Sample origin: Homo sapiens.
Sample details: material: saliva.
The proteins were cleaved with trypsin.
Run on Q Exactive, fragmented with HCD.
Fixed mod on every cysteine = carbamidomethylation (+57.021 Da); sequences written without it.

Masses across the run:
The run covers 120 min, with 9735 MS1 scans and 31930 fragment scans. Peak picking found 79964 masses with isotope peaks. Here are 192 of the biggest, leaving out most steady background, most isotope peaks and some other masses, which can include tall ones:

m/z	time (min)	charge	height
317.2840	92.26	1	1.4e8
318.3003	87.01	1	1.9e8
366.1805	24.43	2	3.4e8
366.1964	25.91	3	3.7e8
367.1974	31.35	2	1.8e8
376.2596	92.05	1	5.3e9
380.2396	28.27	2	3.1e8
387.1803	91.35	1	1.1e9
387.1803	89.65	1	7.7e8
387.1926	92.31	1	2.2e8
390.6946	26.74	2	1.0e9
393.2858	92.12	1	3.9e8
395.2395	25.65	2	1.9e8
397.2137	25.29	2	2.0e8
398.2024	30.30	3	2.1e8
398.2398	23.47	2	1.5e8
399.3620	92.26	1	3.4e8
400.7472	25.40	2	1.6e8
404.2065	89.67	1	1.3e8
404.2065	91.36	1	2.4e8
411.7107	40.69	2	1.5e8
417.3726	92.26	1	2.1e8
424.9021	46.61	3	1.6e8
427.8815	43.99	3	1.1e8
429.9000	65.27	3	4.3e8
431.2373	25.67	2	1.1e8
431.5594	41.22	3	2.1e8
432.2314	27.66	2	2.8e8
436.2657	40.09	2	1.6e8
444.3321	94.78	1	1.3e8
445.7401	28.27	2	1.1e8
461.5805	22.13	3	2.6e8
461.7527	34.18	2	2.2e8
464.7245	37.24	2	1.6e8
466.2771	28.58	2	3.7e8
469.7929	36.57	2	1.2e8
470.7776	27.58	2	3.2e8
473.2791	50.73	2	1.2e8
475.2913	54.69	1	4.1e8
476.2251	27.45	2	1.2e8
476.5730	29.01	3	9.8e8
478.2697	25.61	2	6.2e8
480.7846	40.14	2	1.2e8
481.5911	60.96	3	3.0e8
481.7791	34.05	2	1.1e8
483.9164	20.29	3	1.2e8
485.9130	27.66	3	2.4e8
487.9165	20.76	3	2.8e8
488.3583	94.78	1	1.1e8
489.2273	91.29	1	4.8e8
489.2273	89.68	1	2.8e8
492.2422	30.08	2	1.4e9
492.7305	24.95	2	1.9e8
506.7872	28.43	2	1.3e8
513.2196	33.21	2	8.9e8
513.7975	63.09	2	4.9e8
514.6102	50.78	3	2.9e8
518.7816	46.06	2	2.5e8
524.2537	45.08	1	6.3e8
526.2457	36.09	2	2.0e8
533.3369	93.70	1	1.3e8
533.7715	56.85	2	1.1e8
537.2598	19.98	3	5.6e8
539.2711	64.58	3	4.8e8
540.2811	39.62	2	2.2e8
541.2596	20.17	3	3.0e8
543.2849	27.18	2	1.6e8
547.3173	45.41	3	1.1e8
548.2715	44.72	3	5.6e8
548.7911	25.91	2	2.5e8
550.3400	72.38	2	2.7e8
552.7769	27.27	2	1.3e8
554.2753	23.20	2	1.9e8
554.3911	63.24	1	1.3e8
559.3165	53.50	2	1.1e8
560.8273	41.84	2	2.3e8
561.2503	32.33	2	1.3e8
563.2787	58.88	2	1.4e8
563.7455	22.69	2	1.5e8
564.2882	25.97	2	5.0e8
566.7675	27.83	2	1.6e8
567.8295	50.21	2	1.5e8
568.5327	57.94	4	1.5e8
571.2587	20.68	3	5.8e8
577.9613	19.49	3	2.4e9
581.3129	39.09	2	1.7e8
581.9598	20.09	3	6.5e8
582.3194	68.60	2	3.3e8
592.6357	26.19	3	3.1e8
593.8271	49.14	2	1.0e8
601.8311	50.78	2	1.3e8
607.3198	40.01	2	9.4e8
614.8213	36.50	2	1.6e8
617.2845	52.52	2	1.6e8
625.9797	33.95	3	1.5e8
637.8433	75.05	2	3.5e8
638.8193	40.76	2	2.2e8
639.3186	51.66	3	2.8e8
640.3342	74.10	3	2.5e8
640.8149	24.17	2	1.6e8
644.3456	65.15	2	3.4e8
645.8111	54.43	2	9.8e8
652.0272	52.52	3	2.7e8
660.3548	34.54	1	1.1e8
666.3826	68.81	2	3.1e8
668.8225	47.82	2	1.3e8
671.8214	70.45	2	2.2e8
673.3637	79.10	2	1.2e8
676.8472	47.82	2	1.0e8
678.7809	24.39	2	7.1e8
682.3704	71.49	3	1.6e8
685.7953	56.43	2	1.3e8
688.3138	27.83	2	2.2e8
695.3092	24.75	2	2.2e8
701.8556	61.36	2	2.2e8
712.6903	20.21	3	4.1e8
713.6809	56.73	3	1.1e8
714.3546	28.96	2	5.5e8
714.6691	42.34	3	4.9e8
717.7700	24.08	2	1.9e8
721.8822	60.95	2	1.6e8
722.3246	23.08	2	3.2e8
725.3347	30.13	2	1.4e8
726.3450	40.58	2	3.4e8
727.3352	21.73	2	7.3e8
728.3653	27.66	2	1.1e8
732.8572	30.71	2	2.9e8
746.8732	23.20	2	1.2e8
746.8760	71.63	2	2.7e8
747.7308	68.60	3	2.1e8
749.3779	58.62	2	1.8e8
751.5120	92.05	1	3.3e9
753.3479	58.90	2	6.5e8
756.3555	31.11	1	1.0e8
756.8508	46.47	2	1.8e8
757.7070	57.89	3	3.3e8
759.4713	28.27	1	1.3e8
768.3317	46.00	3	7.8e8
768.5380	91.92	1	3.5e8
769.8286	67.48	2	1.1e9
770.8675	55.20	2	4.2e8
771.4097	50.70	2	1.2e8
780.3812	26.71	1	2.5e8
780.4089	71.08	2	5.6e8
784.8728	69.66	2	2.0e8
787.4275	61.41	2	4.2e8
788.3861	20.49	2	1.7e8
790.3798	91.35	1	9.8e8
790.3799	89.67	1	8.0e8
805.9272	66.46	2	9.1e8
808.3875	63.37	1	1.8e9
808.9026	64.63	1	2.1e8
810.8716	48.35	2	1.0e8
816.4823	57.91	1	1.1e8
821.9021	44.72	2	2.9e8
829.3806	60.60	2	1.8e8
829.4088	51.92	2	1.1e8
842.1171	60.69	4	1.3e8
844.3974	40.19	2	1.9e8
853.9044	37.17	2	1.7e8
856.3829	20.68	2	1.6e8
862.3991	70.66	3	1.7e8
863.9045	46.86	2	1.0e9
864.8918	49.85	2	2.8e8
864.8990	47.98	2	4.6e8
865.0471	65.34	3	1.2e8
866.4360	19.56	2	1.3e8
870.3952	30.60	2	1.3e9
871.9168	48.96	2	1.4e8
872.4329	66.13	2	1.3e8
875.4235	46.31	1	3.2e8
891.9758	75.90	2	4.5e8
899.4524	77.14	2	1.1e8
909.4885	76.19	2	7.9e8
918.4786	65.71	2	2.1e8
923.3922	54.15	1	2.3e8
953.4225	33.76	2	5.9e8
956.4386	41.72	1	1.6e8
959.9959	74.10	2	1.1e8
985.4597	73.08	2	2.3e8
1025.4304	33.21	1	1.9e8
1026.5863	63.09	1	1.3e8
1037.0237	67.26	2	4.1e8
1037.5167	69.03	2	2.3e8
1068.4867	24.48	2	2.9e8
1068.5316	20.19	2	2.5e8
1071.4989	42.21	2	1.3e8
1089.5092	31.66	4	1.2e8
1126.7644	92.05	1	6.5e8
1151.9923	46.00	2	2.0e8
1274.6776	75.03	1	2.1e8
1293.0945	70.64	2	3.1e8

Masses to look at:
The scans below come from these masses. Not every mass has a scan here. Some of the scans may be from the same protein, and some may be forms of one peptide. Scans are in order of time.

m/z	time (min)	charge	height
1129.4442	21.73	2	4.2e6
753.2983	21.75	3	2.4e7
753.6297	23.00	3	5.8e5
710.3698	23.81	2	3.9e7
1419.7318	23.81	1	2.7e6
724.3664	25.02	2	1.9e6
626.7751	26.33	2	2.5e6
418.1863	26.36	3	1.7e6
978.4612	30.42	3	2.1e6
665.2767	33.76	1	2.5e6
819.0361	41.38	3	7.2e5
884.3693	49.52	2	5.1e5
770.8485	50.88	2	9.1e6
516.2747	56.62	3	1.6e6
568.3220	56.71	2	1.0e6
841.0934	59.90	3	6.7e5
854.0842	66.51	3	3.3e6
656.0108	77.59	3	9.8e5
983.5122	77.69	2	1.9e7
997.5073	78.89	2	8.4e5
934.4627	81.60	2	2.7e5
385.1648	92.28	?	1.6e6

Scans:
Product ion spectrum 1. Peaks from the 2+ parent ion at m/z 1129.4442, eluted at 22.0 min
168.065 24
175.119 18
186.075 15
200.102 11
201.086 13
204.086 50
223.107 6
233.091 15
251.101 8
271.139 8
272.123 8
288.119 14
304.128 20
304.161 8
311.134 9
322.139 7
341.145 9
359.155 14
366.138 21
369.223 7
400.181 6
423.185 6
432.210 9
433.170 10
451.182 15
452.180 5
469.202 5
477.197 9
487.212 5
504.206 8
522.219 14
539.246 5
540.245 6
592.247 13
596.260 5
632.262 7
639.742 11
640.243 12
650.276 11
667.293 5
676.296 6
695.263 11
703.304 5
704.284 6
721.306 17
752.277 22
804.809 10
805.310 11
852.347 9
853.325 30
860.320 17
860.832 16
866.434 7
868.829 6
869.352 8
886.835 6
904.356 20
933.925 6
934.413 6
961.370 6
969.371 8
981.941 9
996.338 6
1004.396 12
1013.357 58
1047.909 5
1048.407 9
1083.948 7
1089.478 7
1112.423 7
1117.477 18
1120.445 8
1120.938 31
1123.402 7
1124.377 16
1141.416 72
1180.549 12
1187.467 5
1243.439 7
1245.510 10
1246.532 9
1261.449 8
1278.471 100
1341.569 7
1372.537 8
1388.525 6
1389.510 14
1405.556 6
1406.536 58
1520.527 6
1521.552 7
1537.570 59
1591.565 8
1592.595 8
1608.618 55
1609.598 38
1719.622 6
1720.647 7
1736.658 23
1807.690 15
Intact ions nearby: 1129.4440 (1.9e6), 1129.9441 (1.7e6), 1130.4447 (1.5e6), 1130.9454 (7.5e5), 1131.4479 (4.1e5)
Matched peaks: 175.119 (y1) | 200.102 (AQ internal) | 201.086 (AE internal) | 223.107 (a2) | 233.091 (b2-H2O) | 251.101 (b2) | 271.139 (AQA internal) | 272.123 (AEA internal) | 288.119 (SAE internal) | 304.128 (b3-H2O) | 304.161 (y2) | 322.139 (b3) | 359.155 (SAEA internal) | 400.181 (AEAQ internal) | 423.185 (a4) | 433.170 (b4-H2O) | 451.182 (b4) | 504.206 (b5-H2O) | 522.219 (b5) | 592.247 (y4) | 632.262 (b6-H2O) | 639.742 (y9^2) | 640.243 (y9^2 M+1) | 650.276 (b6) | 695.263 (y10-NH3^2) | 703.304 (b7-H2O) | 704.284 (b7-NH3) | 721.306 (b7) | 752.277 (y5) | 804.809 (y12^2) | 805.310 (y12^2 M+1) | 852.347 (b8) | 853.325 (y6) | 860.320 (y13-NH3^2) | 868.829 (y13^2) | 904.356 (y14^2) | 996.338 (y7-NH3) | 1004.396 (y16^2) | 1013.357 (y7) | 1047.909 (y17^2) | 1048.407 (y17^2 M+1) | 1089.478 (a10) | 1117.477 (b10) | 1120.445 (prec-H2O^2) | 1120.938 (prec-NH3^2) | 1123.402 (y8-H2O) | 1124.377 (y8-NH3) | 1141.416 (y8) | 1261.449 (y9-NH3) | 1278.471 (y9) | 1388.525 (b12-NH3) | 1389.510 (y10-NH3) | 1405.556 (b12) | 1406.536 (y10) | 1520.527 (y11-NH3) | 1537.570 (y11) | 1591.565 (y12-NH3) | 1608.618 (y12) | 1719.622 (y13-NH3) | 1736.658 (y13) | 1807.690 (y14)
ID: YSAEAQAMQHQCTCCQER
Reliability: confident, 99%
Protein: Mucin-5B (MUC5B, Q9HC84)

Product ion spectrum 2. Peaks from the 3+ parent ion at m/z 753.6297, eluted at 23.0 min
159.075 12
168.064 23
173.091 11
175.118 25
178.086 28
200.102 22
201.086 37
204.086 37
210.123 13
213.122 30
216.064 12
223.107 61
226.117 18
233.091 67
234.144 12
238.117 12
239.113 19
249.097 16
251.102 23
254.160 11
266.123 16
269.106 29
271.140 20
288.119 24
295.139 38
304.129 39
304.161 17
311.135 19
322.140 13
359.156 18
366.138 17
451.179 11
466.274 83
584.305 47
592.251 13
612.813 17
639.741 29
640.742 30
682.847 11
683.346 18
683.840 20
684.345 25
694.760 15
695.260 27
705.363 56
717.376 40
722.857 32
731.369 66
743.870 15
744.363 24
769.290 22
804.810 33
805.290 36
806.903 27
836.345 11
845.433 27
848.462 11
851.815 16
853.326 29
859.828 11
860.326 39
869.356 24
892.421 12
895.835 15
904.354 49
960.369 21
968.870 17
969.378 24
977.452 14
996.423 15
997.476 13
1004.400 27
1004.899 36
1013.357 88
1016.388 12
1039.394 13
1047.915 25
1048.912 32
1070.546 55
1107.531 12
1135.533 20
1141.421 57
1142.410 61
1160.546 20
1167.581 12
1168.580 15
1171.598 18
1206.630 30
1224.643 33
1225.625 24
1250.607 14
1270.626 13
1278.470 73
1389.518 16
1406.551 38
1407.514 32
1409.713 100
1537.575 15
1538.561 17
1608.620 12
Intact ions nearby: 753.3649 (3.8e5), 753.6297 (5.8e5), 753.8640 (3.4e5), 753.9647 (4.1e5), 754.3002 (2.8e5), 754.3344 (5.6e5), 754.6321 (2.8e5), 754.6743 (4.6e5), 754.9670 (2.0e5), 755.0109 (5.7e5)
Matched peaks: 175.118 (y1) | 223.107 (a2) | 233.091 (b2-H2O) | 251.102 (b2) | 271.140 (AQA internal) | 288.119 (y4-NH3^2) | 304.129 (b3-H2O) | 304.161 (y2) | 322.140 (b3) | 359.156 (SAEA internal) | 451.179 (b4) | 592.251 (y4) | 639.741 (y9^2) | 695.260 (y10-NH3^2) | 769.290 (y11^2) | 804.810 (y12^2) | 853.326 (y6) | 859.828 (y13-H2O^2) | 860.326 (y13-NH3^2) | 895.835 (y14-NH3^2) | 904.354 (y14^2) | 960.369 (y15-NH3^2) | 968.870 (y15^2) | 969.378 (y15^2 M+1) | 1004.400 (y16^2) | 1004.899 (y16^2 M+1) | 1013.357 (y7) | 1039.394 (y17-NH3^2) | 1047.915 (y17^2) | 1141.421 (y8) | 1278.470 (y9) | 1389.518 (y10-NH3) | 1406.551 (y10) | 1537.575 (y11) | 1608.620 (y12)
ID: YSAEAQAMQHQCTCCQER picked at isotope +1
Reliability: fairly confident, 90%
Protein: Mucin-5B (MUC5B, Q9HC84)

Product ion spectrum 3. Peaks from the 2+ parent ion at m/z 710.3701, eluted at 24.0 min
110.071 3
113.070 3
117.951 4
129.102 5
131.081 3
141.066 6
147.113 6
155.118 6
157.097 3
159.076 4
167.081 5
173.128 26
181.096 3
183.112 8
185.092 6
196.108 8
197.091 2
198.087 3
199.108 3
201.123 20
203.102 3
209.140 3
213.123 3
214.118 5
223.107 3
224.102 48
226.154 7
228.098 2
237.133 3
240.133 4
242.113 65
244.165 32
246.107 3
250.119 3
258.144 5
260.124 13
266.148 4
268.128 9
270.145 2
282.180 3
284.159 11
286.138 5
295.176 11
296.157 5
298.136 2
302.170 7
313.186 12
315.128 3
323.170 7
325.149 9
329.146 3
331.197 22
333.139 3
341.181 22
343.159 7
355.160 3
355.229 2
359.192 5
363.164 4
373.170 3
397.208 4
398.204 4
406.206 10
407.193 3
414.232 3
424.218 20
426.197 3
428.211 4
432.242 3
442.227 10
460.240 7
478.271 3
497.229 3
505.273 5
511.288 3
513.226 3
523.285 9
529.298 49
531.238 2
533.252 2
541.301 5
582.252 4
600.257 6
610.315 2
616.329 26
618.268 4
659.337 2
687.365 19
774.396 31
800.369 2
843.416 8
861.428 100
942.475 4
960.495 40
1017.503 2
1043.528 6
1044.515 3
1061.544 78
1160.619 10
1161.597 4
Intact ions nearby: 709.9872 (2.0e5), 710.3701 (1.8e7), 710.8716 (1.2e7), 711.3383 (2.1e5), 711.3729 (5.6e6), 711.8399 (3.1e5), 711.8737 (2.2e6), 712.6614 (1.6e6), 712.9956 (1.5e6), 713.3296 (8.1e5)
Matched peaks: 129.102 (y1-H2O) | 131.081 (a2) | 141.066 (b2-H2O) | 147.113 (y1) | 157.097 (SP-CO internal) | 159.076 (b2) | 167.081 (SP-H2O internal) | 173.128 (TV-CO internal) | 181.096 (PT-H2O internal) | 183.112 (TV-H2O internal) | 185.092 (SP internal) | 199.108 (PT internal) | 201.123 (TV internal) | 203.102 (TT internal) | 226.154 (y2-H2O) | 228.098 (SSA-H2O internal) | 242.113 (b3-H2O) | 244.165 (y2) | 246.107 (SSA internal) | 260.124 (b3) | 268.128 (SPT-H2O internal) | 284.159 (TTV-H2O internal) | 286.138 (SPT internal) | 302.170 (TTV internal) | 313.186 (y3-H2O) | 331.197 (y3) | 333.139 (SSAS internal) | 341.181 (b4-H2O) | 343.159 (SASP internal) | 359.192 (b4) | 373.170 (SPTS internal) | 414.232 (y4-H2O) | 432.242 (y4) | 442.227 (b5-H2O) | 460.240 (b5) | 511.288 (y5-H2O) | 529.298 (y5) | 541.301 (b6-H2O) | 616.329 (y6) | 687.365 (y7) | 774.396 (y8) | 843.416 (y9-H2O) | 861.428 (y9) | 960.495 (y10) | 1043.528 (y11-H2O) | 1044.515 (y11-NH3) | 1061.544 (y11) | 1160.619 (y12)
ID: GTTVTVSSASPTSPK
Reliability: confident, 99%
Protein: Immunoglobulin alpha-2 heavy chain (P0DOX2)

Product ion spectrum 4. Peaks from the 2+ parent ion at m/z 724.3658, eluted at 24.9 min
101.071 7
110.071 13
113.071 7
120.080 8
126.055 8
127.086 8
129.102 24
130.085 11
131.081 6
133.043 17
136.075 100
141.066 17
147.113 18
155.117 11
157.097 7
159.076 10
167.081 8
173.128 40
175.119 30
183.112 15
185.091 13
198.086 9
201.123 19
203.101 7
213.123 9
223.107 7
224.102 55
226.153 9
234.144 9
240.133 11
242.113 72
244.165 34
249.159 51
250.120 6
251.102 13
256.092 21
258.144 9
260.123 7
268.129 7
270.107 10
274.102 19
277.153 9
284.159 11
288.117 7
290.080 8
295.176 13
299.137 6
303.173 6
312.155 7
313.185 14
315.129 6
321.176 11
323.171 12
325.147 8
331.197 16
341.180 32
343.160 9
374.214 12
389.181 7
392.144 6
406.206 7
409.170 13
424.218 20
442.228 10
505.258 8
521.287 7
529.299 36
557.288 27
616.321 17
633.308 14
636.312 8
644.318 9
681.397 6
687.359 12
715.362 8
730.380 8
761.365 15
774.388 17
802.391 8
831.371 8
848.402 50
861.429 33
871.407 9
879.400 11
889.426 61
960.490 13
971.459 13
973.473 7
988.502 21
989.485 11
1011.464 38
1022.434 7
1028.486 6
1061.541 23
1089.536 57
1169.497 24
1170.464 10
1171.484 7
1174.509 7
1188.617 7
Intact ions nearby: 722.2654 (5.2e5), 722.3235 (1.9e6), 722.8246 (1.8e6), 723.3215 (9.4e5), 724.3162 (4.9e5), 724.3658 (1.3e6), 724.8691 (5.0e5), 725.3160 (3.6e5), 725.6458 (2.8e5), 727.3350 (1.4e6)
Matched peaks: no assignments
ID: no reliable match

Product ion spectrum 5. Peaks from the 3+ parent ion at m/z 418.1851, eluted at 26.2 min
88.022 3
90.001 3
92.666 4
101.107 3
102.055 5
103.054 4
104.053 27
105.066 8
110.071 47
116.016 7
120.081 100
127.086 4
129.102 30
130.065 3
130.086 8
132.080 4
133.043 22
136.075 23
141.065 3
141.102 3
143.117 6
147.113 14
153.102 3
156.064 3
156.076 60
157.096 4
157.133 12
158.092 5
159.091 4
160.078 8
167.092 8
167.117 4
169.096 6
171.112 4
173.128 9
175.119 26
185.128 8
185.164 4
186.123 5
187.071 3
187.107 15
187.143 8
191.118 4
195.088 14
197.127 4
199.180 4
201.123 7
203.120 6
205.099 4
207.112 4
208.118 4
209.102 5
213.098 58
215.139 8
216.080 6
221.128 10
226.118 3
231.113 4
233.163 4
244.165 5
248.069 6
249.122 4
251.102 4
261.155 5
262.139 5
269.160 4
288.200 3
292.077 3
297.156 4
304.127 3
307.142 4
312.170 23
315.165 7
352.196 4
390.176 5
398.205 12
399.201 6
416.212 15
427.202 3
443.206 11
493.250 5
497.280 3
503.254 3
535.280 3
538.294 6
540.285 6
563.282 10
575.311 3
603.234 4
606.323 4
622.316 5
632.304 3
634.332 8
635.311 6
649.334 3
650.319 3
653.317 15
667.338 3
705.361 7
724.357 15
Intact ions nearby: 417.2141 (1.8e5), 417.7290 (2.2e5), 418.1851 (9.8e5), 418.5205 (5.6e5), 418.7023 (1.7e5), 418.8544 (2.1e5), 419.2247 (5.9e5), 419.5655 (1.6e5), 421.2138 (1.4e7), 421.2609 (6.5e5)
Matched peaks: 101.107 (a1) | 102.055 (imm(E)) | 104.053 (imm(M)) | 110.071 (imm(H)) | 120.081 (imm(F)) | 129.102 (VG-CO internal) | 133.043 (imm(C(cam))) | 156.076 (y1) | 157.096 (VG internal) | 169.096 (b2-NH3) | 186.123 (b2) | 187.071 (GE internal) | 195.088 (y2-H2O) | 213.098 (y2) | 221.128 (TF-CO internal) | 231.113 (TF-H2O internal) | 248.069 (SC internal) | 249.122 (TF internal) | 292.077 (CM internal) | 297.156 (b3-H2O) | 312.170 (y3) | 315.165 (b3) | 398.205 (b4-H2O) | 416.212 (b4) | 443.206 (y4) | 563.282 (b5) | 603.234 (y5) | 622.316 (a6) | 632.304 (b6-H2O) | 650.319 (b6)
ID: KGETFSCMVGH
Reliability: confident, 99%
Protein: Immunoglobulin alpha-2 heavy chain (P0DOX2) (or a close relative)

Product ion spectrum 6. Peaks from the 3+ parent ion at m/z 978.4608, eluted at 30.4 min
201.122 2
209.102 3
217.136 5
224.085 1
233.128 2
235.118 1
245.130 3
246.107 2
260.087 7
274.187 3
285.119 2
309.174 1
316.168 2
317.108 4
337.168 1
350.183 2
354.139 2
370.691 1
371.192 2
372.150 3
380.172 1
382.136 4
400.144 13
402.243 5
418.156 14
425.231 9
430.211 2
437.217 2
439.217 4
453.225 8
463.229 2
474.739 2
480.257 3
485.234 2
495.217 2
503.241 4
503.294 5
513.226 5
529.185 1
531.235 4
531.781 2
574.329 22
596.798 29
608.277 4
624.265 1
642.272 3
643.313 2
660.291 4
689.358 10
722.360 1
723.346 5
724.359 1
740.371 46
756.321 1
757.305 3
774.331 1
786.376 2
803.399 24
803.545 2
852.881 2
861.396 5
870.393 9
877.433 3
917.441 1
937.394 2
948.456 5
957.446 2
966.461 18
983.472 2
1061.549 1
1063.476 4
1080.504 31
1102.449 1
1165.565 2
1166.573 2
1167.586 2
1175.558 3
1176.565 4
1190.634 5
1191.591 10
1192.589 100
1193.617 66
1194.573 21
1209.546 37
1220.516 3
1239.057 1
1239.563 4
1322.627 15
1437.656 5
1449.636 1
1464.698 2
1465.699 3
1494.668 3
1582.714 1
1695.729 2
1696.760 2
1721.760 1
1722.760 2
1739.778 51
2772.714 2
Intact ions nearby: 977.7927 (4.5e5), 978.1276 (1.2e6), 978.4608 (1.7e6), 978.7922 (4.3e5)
Matched peaks: 209.102 (b2) | 274.187 (y2) | 724.359 (b14^2) | 861.396 (b8) | 1063.476 (y8) | 1165.565 (y20^2)
ID: AHYGGDIFITSVDAATTFEELCEEVR picked at isotope +3
Reliability: doubtful, 30%
Protein: Protein kinase C zeta type (PRKCZ, Q05513), if the peptide is right

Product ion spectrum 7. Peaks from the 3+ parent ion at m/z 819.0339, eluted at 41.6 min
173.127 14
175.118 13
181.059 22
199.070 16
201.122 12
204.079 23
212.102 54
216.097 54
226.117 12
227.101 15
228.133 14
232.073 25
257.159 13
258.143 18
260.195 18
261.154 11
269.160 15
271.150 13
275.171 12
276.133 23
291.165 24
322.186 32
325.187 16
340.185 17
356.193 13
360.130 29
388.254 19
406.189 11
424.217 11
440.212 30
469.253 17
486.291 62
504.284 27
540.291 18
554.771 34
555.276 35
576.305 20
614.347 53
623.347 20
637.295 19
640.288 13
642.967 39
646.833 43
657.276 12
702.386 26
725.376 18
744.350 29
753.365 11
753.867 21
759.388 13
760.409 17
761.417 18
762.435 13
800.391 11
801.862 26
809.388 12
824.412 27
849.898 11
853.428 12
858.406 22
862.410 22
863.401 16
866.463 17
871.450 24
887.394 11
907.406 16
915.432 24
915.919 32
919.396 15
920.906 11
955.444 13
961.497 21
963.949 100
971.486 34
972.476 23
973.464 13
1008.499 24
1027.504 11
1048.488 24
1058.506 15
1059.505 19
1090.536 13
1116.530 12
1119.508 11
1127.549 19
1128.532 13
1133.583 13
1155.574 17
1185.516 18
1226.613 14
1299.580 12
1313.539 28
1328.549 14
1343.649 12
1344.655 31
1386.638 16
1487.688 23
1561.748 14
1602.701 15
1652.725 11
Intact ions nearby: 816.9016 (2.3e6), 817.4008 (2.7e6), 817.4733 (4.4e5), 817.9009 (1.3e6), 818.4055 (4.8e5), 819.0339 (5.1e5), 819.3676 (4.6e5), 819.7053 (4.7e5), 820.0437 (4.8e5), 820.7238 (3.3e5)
Matched peaks: 204.079 (a2) | 232.073 (b2) | 260.195 (y2) | 360.130 (b3) | 486.291 (y4) | 555.276 (y10-H2O^2) | 623.347 (y5) | 744.350 (y13-NH3^2) | 849.898 (y15^2) | 866.463 (y8) | 1008.499 (y9-H2O) | 1048.488 (y18^2) | 1127.549 (y10) | 1328.549 (b11) | 1487.688 (y13-NH3) | 1561.748 (y14)
ID: CAQPWNHGETFTCTAAHPELK
Reliability: fairly confident, 85%
Protein: Immunoglobulin alpha-2 heavy chain (P0DOX2) (or a close relative)

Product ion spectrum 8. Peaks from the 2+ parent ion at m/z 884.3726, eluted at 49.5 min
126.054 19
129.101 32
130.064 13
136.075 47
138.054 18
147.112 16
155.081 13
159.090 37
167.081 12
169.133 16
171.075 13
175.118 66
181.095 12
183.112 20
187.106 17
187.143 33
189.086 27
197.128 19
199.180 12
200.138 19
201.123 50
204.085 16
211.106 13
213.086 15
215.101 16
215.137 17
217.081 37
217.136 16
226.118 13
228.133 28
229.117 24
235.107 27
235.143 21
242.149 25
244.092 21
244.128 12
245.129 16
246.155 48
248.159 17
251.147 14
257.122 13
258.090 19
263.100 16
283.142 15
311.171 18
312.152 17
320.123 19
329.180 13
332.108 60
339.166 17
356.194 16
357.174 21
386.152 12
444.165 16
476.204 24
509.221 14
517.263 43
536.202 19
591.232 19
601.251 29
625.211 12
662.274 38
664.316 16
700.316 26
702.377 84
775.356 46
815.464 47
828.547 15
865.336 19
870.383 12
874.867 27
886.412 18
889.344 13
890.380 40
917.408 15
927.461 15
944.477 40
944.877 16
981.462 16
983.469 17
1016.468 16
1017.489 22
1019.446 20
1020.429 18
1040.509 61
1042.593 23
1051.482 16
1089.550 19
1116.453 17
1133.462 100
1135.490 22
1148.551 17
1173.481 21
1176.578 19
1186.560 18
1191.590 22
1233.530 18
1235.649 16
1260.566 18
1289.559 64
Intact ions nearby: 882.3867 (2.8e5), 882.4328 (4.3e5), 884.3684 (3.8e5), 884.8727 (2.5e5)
Matched peaks: 175.118 (y1) | 189.086 (a2) | 217.081 (b2) | 246.155 (y2) | 320.123 (DFG internal) | 332.108 (b3) | 476.204 (y4) | 536.202 (b5) | 591.232 (y5) | 662.274 (y6) | 775.356 (y7) | 890.380 (y8) | 1116.453 (y10-NH3) | 1133.462 (y10) | 1289.559 (y12)
ID: SEDFGVNEDLADS[+27.9949]DAR
Reliability: fairly confident, 90%
Protein: Annexin A1 (ANXA1, P04083)

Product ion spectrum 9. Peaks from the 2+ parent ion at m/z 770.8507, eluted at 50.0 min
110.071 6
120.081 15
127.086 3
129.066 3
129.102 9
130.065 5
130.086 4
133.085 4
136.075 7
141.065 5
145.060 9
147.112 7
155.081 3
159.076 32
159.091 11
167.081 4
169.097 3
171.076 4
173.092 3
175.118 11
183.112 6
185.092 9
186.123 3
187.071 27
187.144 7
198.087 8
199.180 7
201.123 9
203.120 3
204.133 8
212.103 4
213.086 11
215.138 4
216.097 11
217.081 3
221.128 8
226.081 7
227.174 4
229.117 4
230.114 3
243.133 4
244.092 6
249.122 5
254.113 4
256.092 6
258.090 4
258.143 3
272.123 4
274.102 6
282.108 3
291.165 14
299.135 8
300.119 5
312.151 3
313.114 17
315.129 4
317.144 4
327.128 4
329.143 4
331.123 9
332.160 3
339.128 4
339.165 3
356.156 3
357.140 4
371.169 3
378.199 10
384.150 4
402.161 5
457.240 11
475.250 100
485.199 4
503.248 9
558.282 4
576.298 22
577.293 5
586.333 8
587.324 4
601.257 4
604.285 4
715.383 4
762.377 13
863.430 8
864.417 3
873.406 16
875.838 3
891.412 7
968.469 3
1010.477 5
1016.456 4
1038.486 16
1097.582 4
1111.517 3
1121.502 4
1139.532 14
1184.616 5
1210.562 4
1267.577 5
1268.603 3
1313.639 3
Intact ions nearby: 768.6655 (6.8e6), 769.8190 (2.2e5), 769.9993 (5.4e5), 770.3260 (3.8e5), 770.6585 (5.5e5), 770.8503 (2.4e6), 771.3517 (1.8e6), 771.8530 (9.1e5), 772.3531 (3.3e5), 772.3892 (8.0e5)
Matched peaks: 120.081 (imm(F)) | 129.066 (GA internal) | 129.102 (y1-H2O) | 130.086 (y1-NH3) | 145.060 (SG internal) | 147.112 (y1) | 155.081 (AT-H2O internal) | 159.076 (a2) | 159.091 (imm(W)) | 167.081 (PS-H2O internal) | 173.092 (AT internal) | 185.092 (PS internal) | 186.123 (y2-H2O) | 187.071 (b2) | 198.087 (ASG-H2O internal) | 204.133 (y2) | 212.103 (GAT-H2O internal) | 216.097 (ASG internal) | 221.128 (TF-CO internal) | 230.114 (GAT internal) | 249.122 (TF internal) | 254.113 (PSS-H2O internal) | 256.092 (b3-H2O) | 272.123 (PSS internal) | 274.102 (b3) | 291.165 (y3) | 313.114 (b4-H2O) | 317.144 (SGAT internal) | 329.143 (PSSG internal) | 331.123 (b4) | 378.199 (y4) | 384.150 (b5-H2O) | 402.161 (b5) | 457.240 (y5-H2O) | 475.250 (y5) | 485.199 (b6-H2O) | 558.282 (y6-H2O) | 576.298 (y6) | 762.377 (y7) | 873.406 (y8-H2O) | 891.412 (y8) | 1038.486 (y9) | 1139.532 (y10) | 1210.562 (y11)
ID: DASGATFT[+27.9949]WTPSSGK
Reliability: fairly confident, 90%
Protein: Immunoglobulin alpha-2 heavy chain (P0DOX2) (or a close relative)

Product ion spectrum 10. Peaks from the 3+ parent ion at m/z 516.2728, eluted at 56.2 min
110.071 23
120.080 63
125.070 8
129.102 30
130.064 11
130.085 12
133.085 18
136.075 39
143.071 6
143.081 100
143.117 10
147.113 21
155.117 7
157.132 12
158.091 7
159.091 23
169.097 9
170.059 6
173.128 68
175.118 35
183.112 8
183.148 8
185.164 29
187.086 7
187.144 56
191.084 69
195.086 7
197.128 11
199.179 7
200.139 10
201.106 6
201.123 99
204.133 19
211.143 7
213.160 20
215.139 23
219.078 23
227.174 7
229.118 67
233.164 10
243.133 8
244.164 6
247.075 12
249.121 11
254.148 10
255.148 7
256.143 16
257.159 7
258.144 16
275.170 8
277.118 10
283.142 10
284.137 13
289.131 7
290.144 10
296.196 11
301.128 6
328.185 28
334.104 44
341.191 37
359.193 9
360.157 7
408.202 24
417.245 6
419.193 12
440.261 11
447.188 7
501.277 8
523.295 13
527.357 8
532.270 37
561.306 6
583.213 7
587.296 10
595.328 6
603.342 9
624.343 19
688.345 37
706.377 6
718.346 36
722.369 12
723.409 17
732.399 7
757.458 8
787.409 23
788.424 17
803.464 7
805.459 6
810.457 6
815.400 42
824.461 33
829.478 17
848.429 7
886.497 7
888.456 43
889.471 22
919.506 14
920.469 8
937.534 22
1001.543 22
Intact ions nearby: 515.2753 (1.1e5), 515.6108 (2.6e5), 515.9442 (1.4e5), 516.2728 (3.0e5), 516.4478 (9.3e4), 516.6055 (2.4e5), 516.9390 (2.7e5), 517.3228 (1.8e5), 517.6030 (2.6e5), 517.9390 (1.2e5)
Matched peaks: 110.071 (imm(H)) | 129.102 (y1-H2O) | 130.085 (y1-NH3) | 147.113 (y1) | 191.084 (a2) | 204.133 (y2) | 219.078 (b2) | 328.185 (DIV internal) | 334.104 (b3) | 341.191 (y3) | 360.157 (MDI internal) | 419.193 (a4) | 440.261 (y4) | 447.188 (b4) | 501.277 (y9^2) | 523.295 (y5-CH4SO) | 587.296 (y5) | 624.343 (y6-CH4SO) | 688.345 (y6) | 723.409 (y7-CH4SO) | 787.409 (y7) | 824.461 (y8-CH4SO) | 888.456 (y8) | 1001.543 (y9)
ID: SMDIVLTVTM[+15.9949]VHGK
Reliability: confident, 99%
Protein: Mucin-5B (MUC5B, Q9HC84)

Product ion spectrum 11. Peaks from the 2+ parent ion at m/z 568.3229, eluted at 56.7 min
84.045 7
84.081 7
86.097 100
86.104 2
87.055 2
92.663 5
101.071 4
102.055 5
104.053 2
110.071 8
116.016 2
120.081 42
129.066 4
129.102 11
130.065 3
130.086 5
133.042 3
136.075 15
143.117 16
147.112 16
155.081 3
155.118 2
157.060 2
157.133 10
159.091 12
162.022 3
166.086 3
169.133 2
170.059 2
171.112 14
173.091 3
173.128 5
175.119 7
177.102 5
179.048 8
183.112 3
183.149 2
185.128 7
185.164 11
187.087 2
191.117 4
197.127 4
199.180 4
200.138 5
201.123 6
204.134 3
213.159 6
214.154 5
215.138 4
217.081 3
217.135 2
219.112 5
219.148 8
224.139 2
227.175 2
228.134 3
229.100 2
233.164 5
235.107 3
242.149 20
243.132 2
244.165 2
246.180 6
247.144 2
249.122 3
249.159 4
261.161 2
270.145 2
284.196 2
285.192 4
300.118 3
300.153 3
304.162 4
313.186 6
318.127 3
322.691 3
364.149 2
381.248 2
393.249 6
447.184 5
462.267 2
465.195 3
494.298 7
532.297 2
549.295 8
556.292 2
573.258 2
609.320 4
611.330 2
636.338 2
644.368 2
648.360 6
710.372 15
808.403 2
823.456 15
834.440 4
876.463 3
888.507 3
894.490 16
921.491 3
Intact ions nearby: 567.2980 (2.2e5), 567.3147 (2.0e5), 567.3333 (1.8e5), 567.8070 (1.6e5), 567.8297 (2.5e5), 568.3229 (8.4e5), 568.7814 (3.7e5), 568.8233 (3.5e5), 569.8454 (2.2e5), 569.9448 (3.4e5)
Matched peaks: 84.045 (imm(E-H2O)) | 84.081 (imm(K-NH3)) | 86.097 (imm(L/I)) | 101.071 (imm(Q)) | 102.055 (imm(E)) | 129.102 (y1-H2O) | 130.086 (y1-NH3) | 136.075 (imm(Y)) | 147.112 (y1) | 204.134 (y2) | 214.154 (a2) | 224.139 (b2-H2O) | 242.149 (b2) | 285.192 (a3) | 313.186 (b3) | 609.320 (y5) | 710.372 (y6) | 823.456 (y7) | 894.490 (y8)
ID: LQALTIYEGK
Reliability: confident, 99%
Protein: Cytoplasmic dynein 1 heavy chain 1 (DYNC1H1, Q14204)

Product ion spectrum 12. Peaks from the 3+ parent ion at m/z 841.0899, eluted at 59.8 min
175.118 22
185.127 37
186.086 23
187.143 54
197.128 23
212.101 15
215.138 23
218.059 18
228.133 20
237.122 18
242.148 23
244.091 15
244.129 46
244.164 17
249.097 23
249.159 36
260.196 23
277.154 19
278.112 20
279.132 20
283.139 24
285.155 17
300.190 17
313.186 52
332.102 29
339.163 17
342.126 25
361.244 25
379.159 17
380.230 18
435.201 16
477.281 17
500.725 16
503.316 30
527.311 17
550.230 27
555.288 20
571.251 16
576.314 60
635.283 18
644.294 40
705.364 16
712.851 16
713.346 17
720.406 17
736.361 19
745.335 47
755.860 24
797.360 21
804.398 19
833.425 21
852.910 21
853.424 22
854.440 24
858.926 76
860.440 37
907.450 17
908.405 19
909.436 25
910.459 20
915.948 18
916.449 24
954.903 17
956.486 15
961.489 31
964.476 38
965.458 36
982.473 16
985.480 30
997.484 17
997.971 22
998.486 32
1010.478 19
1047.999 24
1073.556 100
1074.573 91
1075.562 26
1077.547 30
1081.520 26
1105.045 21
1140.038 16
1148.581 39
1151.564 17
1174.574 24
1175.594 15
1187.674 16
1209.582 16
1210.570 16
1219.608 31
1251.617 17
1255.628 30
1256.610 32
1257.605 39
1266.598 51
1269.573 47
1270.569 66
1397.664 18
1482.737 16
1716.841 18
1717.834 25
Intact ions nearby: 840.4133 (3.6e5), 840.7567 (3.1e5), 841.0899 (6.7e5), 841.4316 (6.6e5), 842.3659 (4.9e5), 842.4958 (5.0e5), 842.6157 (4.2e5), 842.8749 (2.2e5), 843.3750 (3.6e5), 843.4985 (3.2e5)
Matched peaks: 185.127 (b2) | 260.196 (y2) | 313.186 (b3) | 361.244 (y3) | 503.316 (y5) | 527.311 (b5) | 858.926 (y16^2) | 915.948 (y17^2) | 916.449 (y17^2 M+1) | 997.484 (y18^2) | 998.486 (b9-H2O) | 1047.999 (y19^2) | 1073.556 (y10) | 1716.841 (y16) | 1717.834 (y16 M+1)
ID: AIQLTYNPDESSKPNMIDAATLK picked at isotope +1
Reliability: leaning, 65%
Close rivals: AIQLTYN[+0.9840]PDESSKPNMIDAATLK (doubtful, 20%)
Protein: Fibrinogen gamma chain (FGG, P02679)

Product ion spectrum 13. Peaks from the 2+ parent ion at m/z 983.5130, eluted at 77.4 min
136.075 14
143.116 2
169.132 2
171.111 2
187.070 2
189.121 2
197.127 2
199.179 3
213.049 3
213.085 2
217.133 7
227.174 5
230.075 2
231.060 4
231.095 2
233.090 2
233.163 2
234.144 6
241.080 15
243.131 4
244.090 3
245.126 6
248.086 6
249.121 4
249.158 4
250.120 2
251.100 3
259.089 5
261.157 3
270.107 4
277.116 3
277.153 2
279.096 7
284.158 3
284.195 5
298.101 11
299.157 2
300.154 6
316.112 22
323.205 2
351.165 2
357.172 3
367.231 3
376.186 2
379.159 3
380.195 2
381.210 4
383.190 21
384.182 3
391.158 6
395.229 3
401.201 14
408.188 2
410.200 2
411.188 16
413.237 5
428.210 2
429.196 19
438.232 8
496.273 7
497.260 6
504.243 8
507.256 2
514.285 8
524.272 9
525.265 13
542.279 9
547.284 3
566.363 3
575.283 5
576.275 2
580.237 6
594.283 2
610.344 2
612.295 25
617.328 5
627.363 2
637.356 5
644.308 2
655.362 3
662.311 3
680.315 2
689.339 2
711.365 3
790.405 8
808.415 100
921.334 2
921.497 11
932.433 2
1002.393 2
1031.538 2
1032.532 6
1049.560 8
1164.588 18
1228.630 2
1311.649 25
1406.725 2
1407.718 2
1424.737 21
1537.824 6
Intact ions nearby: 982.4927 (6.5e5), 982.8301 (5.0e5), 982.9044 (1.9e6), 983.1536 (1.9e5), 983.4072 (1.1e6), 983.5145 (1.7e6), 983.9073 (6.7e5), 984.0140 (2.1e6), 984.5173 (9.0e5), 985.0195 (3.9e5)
Matched peaks: 143.116 (GL-CO internal) | 169.132 (PV-CO internal) | 171.111 (GL internal) | 187.070 (EG internal) | 197.127 (PV internal) | 199.179 (LI-CO internal) | 227.174 (LI internal) | 231.095 (a2) | 233.163 (LF-CO internal) | 234.144 (y2) | 241.080 (b2-H2O) | 244.090 (DQ internal) | 259.089 (b2) | 261.157 (LF internal) | 284.158 (PVS internal) | 284.195 (GLI internal) | 298.101 (b3-H2O) | 300.154 (EGL internal) | 316.112 (b3) | 357.172 (DQI internal) | 376.186 (LFD internal) | 379.159 (SSGF internal) | 381.210 (y3) | 391.158 (FDQ internal) | 401.201 (a4) | 411.188 (b4-H2O) | 413.237 (EGLI internal) | 428.210 (PVSSG internal) | 429.196 (b4) | 438.232 (y4) | 504.243 (LFDQ internal) | 507.256 (y5-H2O) | 514.285 (a5) | 524.272 (b5-H2O) | 525.265 (y5) | 542.279 (b5) | 575.283 (PVSSGF internal) | 594.283 (y6-H2O) | 612.295 (y6) | 627.363 (a6) | 637.356 (b6-H2O) | 655.362 (b6) | 711.365 (y7) | 790.405 (y8-H2O) | 808.415 (y8) | 921.497 (y9) | 1031.538 (y10-H2O) | 1032.532 (y10-NH3) | 1049.560 (y10) | 1164.588 (y11) | 1311.649 (y12) | 1406.725 (y13-H2O) | 1407.718 (y13-NH3) | 1424.737 (y13) | 1537.824 (y14)
ID: EEGLILFDQIPVSSGFSK
Reliability: confident, 99%
Protein: Mucin-5B (MUC5B, Q9HC84)

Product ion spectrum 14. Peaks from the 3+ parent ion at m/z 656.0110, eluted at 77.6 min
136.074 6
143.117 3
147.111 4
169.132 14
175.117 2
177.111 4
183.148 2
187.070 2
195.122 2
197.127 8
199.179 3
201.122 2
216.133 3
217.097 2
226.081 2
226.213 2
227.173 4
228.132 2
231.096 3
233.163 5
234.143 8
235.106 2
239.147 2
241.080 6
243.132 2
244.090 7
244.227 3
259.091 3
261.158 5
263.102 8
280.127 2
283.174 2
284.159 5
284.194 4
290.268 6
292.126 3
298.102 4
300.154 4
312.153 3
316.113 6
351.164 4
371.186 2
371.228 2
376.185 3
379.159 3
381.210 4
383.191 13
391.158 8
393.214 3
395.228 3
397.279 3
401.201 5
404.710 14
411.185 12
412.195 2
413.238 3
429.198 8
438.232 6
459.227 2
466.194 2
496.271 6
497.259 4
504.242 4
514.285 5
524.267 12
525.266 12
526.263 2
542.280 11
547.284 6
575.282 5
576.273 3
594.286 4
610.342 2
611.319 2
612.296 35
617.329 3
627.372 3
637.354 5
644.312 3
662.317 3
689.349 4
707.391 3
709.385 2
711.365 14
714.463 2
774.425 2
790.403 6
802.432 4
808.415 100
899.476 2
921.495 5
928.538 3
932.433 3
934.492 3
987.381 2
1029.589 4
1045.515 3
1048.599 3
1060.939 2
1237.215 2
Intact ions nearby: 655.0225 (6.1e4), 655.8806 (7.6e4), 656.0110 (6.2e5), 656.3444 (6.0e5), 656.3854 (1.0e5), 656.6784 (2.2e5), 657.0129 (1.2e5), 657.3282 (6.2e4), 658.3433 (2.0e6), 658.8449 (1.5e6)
The same neutral mass as scan 13, at another charge and at about the same time. The peaks in common include that scan's y2, y3, y4, y5, y6, y7, y8 and y9.
Matched peaks: 147.111 (y1) | 169.132 (PV-CO internal) | 187.070 (EG internal) | 197.127 (PV internal) | 199.179 (LI-CO internal) | 216.133 (y2-H2O) | 217.097 (FS-H2O internal) | 227.173 (LI internal) | 231.096 (a2) | 233.163 (LF-CO internal) | 234.143 (y2) | 235.106 (FS internal) | 241.080 (b2-H2O) | 244.090 (DQ internal) | 259.091 (b2) | 261.158 (LF internal) | 263.102 (FD internal) | 284.159 (PVS internal) | 284.194 (GLI internal) | 292.126 (SGF internal) | 298.102 (b3-H2O) | 300.154 (EGL internal) | 316.113 (b3) | 376.185 (LFD internal) | 379.159 (SSGF internal) | 381.210 (y3) | 391.158 (FDQ internal) | 397.279 (GLIL internal) | 401.201 (a4) | 404.710 (y8^2) | 411.185 (b4-H2O) | 413.238 (EGLI internal) | 429.198 (b4) | 438.232 (y4) | 504.242 (LFDQ internal) | 514.285 (a5) | 524.267 (b5-H2O) | 525.266 (y5) | 542.280 (b5) | 575.282 (PVSSGF internal) | 594.286 (y6-H2O) | 612.296 (y6) | 637.354 (b6-H2O) | 711.365 (y7) | 790.403 (y8-H2O) | 802.432 (b7) | 808.415 (y8) | 921.495 (y9) | 1045.515 (b9)
ID: EEGLILFDQIPVSSGFSK
Reliability: confident, 99%
Protein: Mucin-5B (MUC5B, Q9HC84)

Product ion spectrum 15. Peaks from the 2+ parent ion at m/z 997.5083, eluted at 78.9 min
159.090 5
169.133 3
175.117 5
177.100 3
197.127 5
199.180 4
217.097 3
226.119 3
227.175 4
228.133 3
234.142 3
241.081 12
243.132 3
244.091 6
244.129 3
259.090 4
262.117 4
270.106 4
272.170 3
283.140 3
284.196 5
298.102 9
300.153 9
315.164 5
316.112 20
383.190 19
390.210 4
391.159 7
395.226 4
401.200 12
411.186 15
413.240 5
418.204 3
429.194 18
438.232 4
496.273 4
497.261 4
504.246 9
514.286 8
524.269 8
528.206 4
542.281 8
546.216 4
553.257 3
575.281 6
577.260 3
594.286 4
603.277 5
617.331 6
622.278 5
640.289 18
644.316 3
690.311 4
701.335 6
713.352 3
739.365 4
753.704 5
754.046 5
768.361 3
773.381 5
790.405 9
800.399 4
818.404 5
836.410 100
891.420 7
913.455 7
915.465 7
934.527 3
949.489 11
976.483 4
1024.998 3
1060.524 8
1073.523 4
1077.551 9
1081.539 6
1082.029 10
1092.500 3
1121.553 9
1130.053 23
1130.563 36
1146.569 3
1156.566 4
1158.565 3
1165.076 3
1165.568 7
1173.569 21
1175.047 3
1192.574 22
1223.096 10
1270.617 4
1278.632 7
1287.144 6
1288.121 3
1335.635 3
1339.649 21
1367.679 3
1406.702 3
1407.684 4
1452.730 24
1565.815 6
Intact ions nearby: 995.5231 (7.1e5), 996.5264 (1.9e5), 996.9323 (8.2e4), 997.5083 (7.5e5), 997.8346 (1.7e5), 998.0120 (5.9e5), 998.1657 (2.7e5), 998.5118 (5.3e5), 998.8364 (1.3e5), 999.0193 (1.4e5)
Relative to scan 13, this peptide measures about 27.99 Da heavier. The peaks in common include that scan's b2, b3, b4, b5, y2 and y4. Moved by the same mass: that scan's y5 to 553.257, y6 to 640.289, y7 to 739.365, y8 to 836.410, y9 to 949.489.
Matched peaks: 169.133 (PV-CO internal) | 197.127 (PV internal) | 199.180 (LI-CO internal) | 227.175 (LI internal) | 234.142 (y2) | 241.081 (b2-H2O) | 244.091 (DQ internal) | 259.090 (b2) | 284.196 (GLI internal) | 298.102 (b3-H2O) | 300.153 (EGL internal) | 316.112 (b3) | 391.159 (FDQ internal) | 401.200 (a4) | 411.186 (b4-H2O) | 413.240 (EGLI internal) | 429.194 (b4) | 438.232 (y4) | 504.246 (LFDQ internal) | 514.286 (a5) | 524.269 (b5-H2O) | 542.281 (b5) | 553.257 (y5) | 603.277 (PVSS[+27.9949]GF internal) | 622.278 (y6-H2O) | 640.289 (y6) | 739.365 (y7) | 818.404 (y8-H2O) | 836.410 (y8) | 949.489 (y9) | 1060.524 (y10-NH3) | 1077.551 (y10) | 1192.574 (y11) | 1339.649 (y12) | 1452.730 (y13) | 1565.815 (y14)
ID: EEGLILFDQIPVSS[+27.9949]GFSK
Reliability: leaning, 80%
Close rivals: EEGLILFDQIPVS[+27.9949]SGFSK (doubtful, 5%)
Protein: Mucin-5B (MUC5B, Q9HC84)

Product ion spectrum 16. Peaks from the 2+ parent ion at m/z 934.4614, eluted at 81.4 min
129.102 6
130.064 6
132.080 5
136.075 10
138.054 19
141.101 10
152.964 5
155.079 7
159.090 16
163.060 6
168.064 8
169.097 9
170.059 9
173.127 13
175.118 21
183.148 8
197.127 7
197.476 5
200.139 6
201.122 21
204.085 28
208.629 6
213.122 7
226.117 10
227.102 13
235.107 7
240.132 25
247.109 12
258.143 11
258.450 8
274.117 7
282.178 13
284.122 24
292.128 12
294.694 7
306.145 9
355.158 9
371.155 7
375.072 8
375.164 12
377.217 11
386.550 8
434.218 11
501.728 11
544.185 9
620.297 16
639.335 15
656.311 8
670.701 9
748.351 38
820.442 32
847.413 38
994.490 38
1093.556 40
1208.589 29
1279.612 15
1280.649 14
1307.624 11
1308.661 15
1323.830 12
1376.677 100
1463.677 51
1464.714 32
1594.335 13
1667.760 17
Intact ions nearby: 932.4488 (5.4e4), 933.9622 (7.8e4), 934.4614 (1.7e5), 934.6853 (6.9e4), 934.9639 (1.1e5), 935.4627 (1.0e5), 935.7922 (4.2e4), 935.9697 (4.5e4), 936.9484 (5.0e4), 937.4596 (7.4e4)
Matched peaks: 141.101 (PA-CO internal) | 159.090 (imm(W)) | 169.097 (PA internal) | 173.127 (a2) | 175.118 (y1) | 201.122 (b2) | 235.107 (FS internal) | 240.132 (b3-H2O) | 258.143 (b3) | 274.117 (GFS-H2O internal) | 284.122 (PAD internal) | 292.128 (GFS internal) | 306.145 (TGF internal) | 371.155 (SPAD internal) | 434.218 (y3) | 620.297 (y4) | 748.351 (y5) | 847.413 (y6) | 994.490 (y7) | 1093.556 (y8) | 1208.589 (y9) | 1279.612 (y10) | 1376.677 (y11) | 1463.677 (y12) | 1667.760 (y14)
ID: VTGFSPADVFVQWMQR
Reliability: confident, 99%
Protein: Immunoglobulin heavy constant mu (IGHM, P01871) (or a close relative)

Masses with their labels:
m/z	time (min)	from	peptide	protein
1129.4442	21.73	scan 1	YSAEAQAMQHQCTCCQER	MUC5B
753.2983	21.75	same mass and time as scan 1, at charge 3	YSAEAQAMQHQCTCCQER	MUC5B
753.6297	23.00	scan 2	YSAEAQAMQHQCTCCQER picked at isotope +1	MUC5B
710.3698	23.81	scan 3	GTTVTVSSASPTSPK	Immunoglobulin alpha-2 heavy chain (P0DOX2)
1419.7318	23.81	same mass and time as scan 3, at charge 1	GTTVTVSSASPTSPK	Immunoglobulin alpha-2 heavy chain (P0DOX2)
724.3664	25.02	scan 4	unknown	-
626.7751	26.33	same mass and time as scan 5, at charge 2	KGETFSCMVGH	Immunoglobulin alpha-2 heavy chain (P0DOX2) (or a close relative)
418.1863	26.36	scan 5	KGETFSCMVGH	Immunoglobulin alpha-2 heavy chain (P0DOX2) (or a close relative)
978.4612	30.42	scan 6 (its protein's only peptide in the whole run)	AHYGGDIFITSVDAATTFEELCEEVR picked at isotope +3 (only a guess)	PRKCZ, if the peptide is right (rests on one peptide)
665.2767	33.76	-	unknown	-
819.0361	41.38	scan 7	CAQPWNHGETFTCTAAHPELK	Immunoglobulin alpha-2 heavy chain (P0DOX2) (or a close relative)
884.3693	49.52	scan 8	SEDFGVNEDLADS[+27.9949]DAR	ANXA1
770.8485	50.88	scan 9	DASGATFT[+27.9949]WTPSSGK	Immunoglobulin alpha-2 heavy chain (P0DOX2) (or a close relative)
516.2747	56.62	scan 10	SMDIVLTVTM[+15.9949]VHGK	MUC5B
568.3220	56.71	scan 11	LQALTIYEGK	DYNC1H1
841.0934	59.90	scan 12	AIQLTYNPDESSKPNMIDAATLK picked at isotope +1 (uncertain)	FGG
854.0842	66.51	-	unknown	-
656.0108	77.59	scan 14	EEGLILFDQIPVSSGFSK	MUC5B
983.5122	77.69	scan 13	EEGLILFDQIPVSSGFSK	MUC5B
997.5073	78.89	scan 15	EEGLILFDQIPVSS[+27.9949]GFSK (site uncertain)	MUC5B
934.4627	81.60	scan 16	VTGFSPADVFVQWMQR	IGHM (or a close relative)
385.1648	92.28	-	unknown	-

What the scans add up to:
- Scans 1, 2, 10, 13, 14 and 15: 3 peptides of Mucin-5B (MUC5B, Q9HC84). These scans cover residues 5142-5173 and 5691-5708 of its 5762 residues.
- Scans 3, 5, 7 and 9: 4 peptides of Immunoglobulin alpha-2 heavy chain (P0DOX2). These scans cover residues 108-122, 256-270, 294-314 and 409-419 of its 455 residues. 3 of the peptides could also come from a close relative.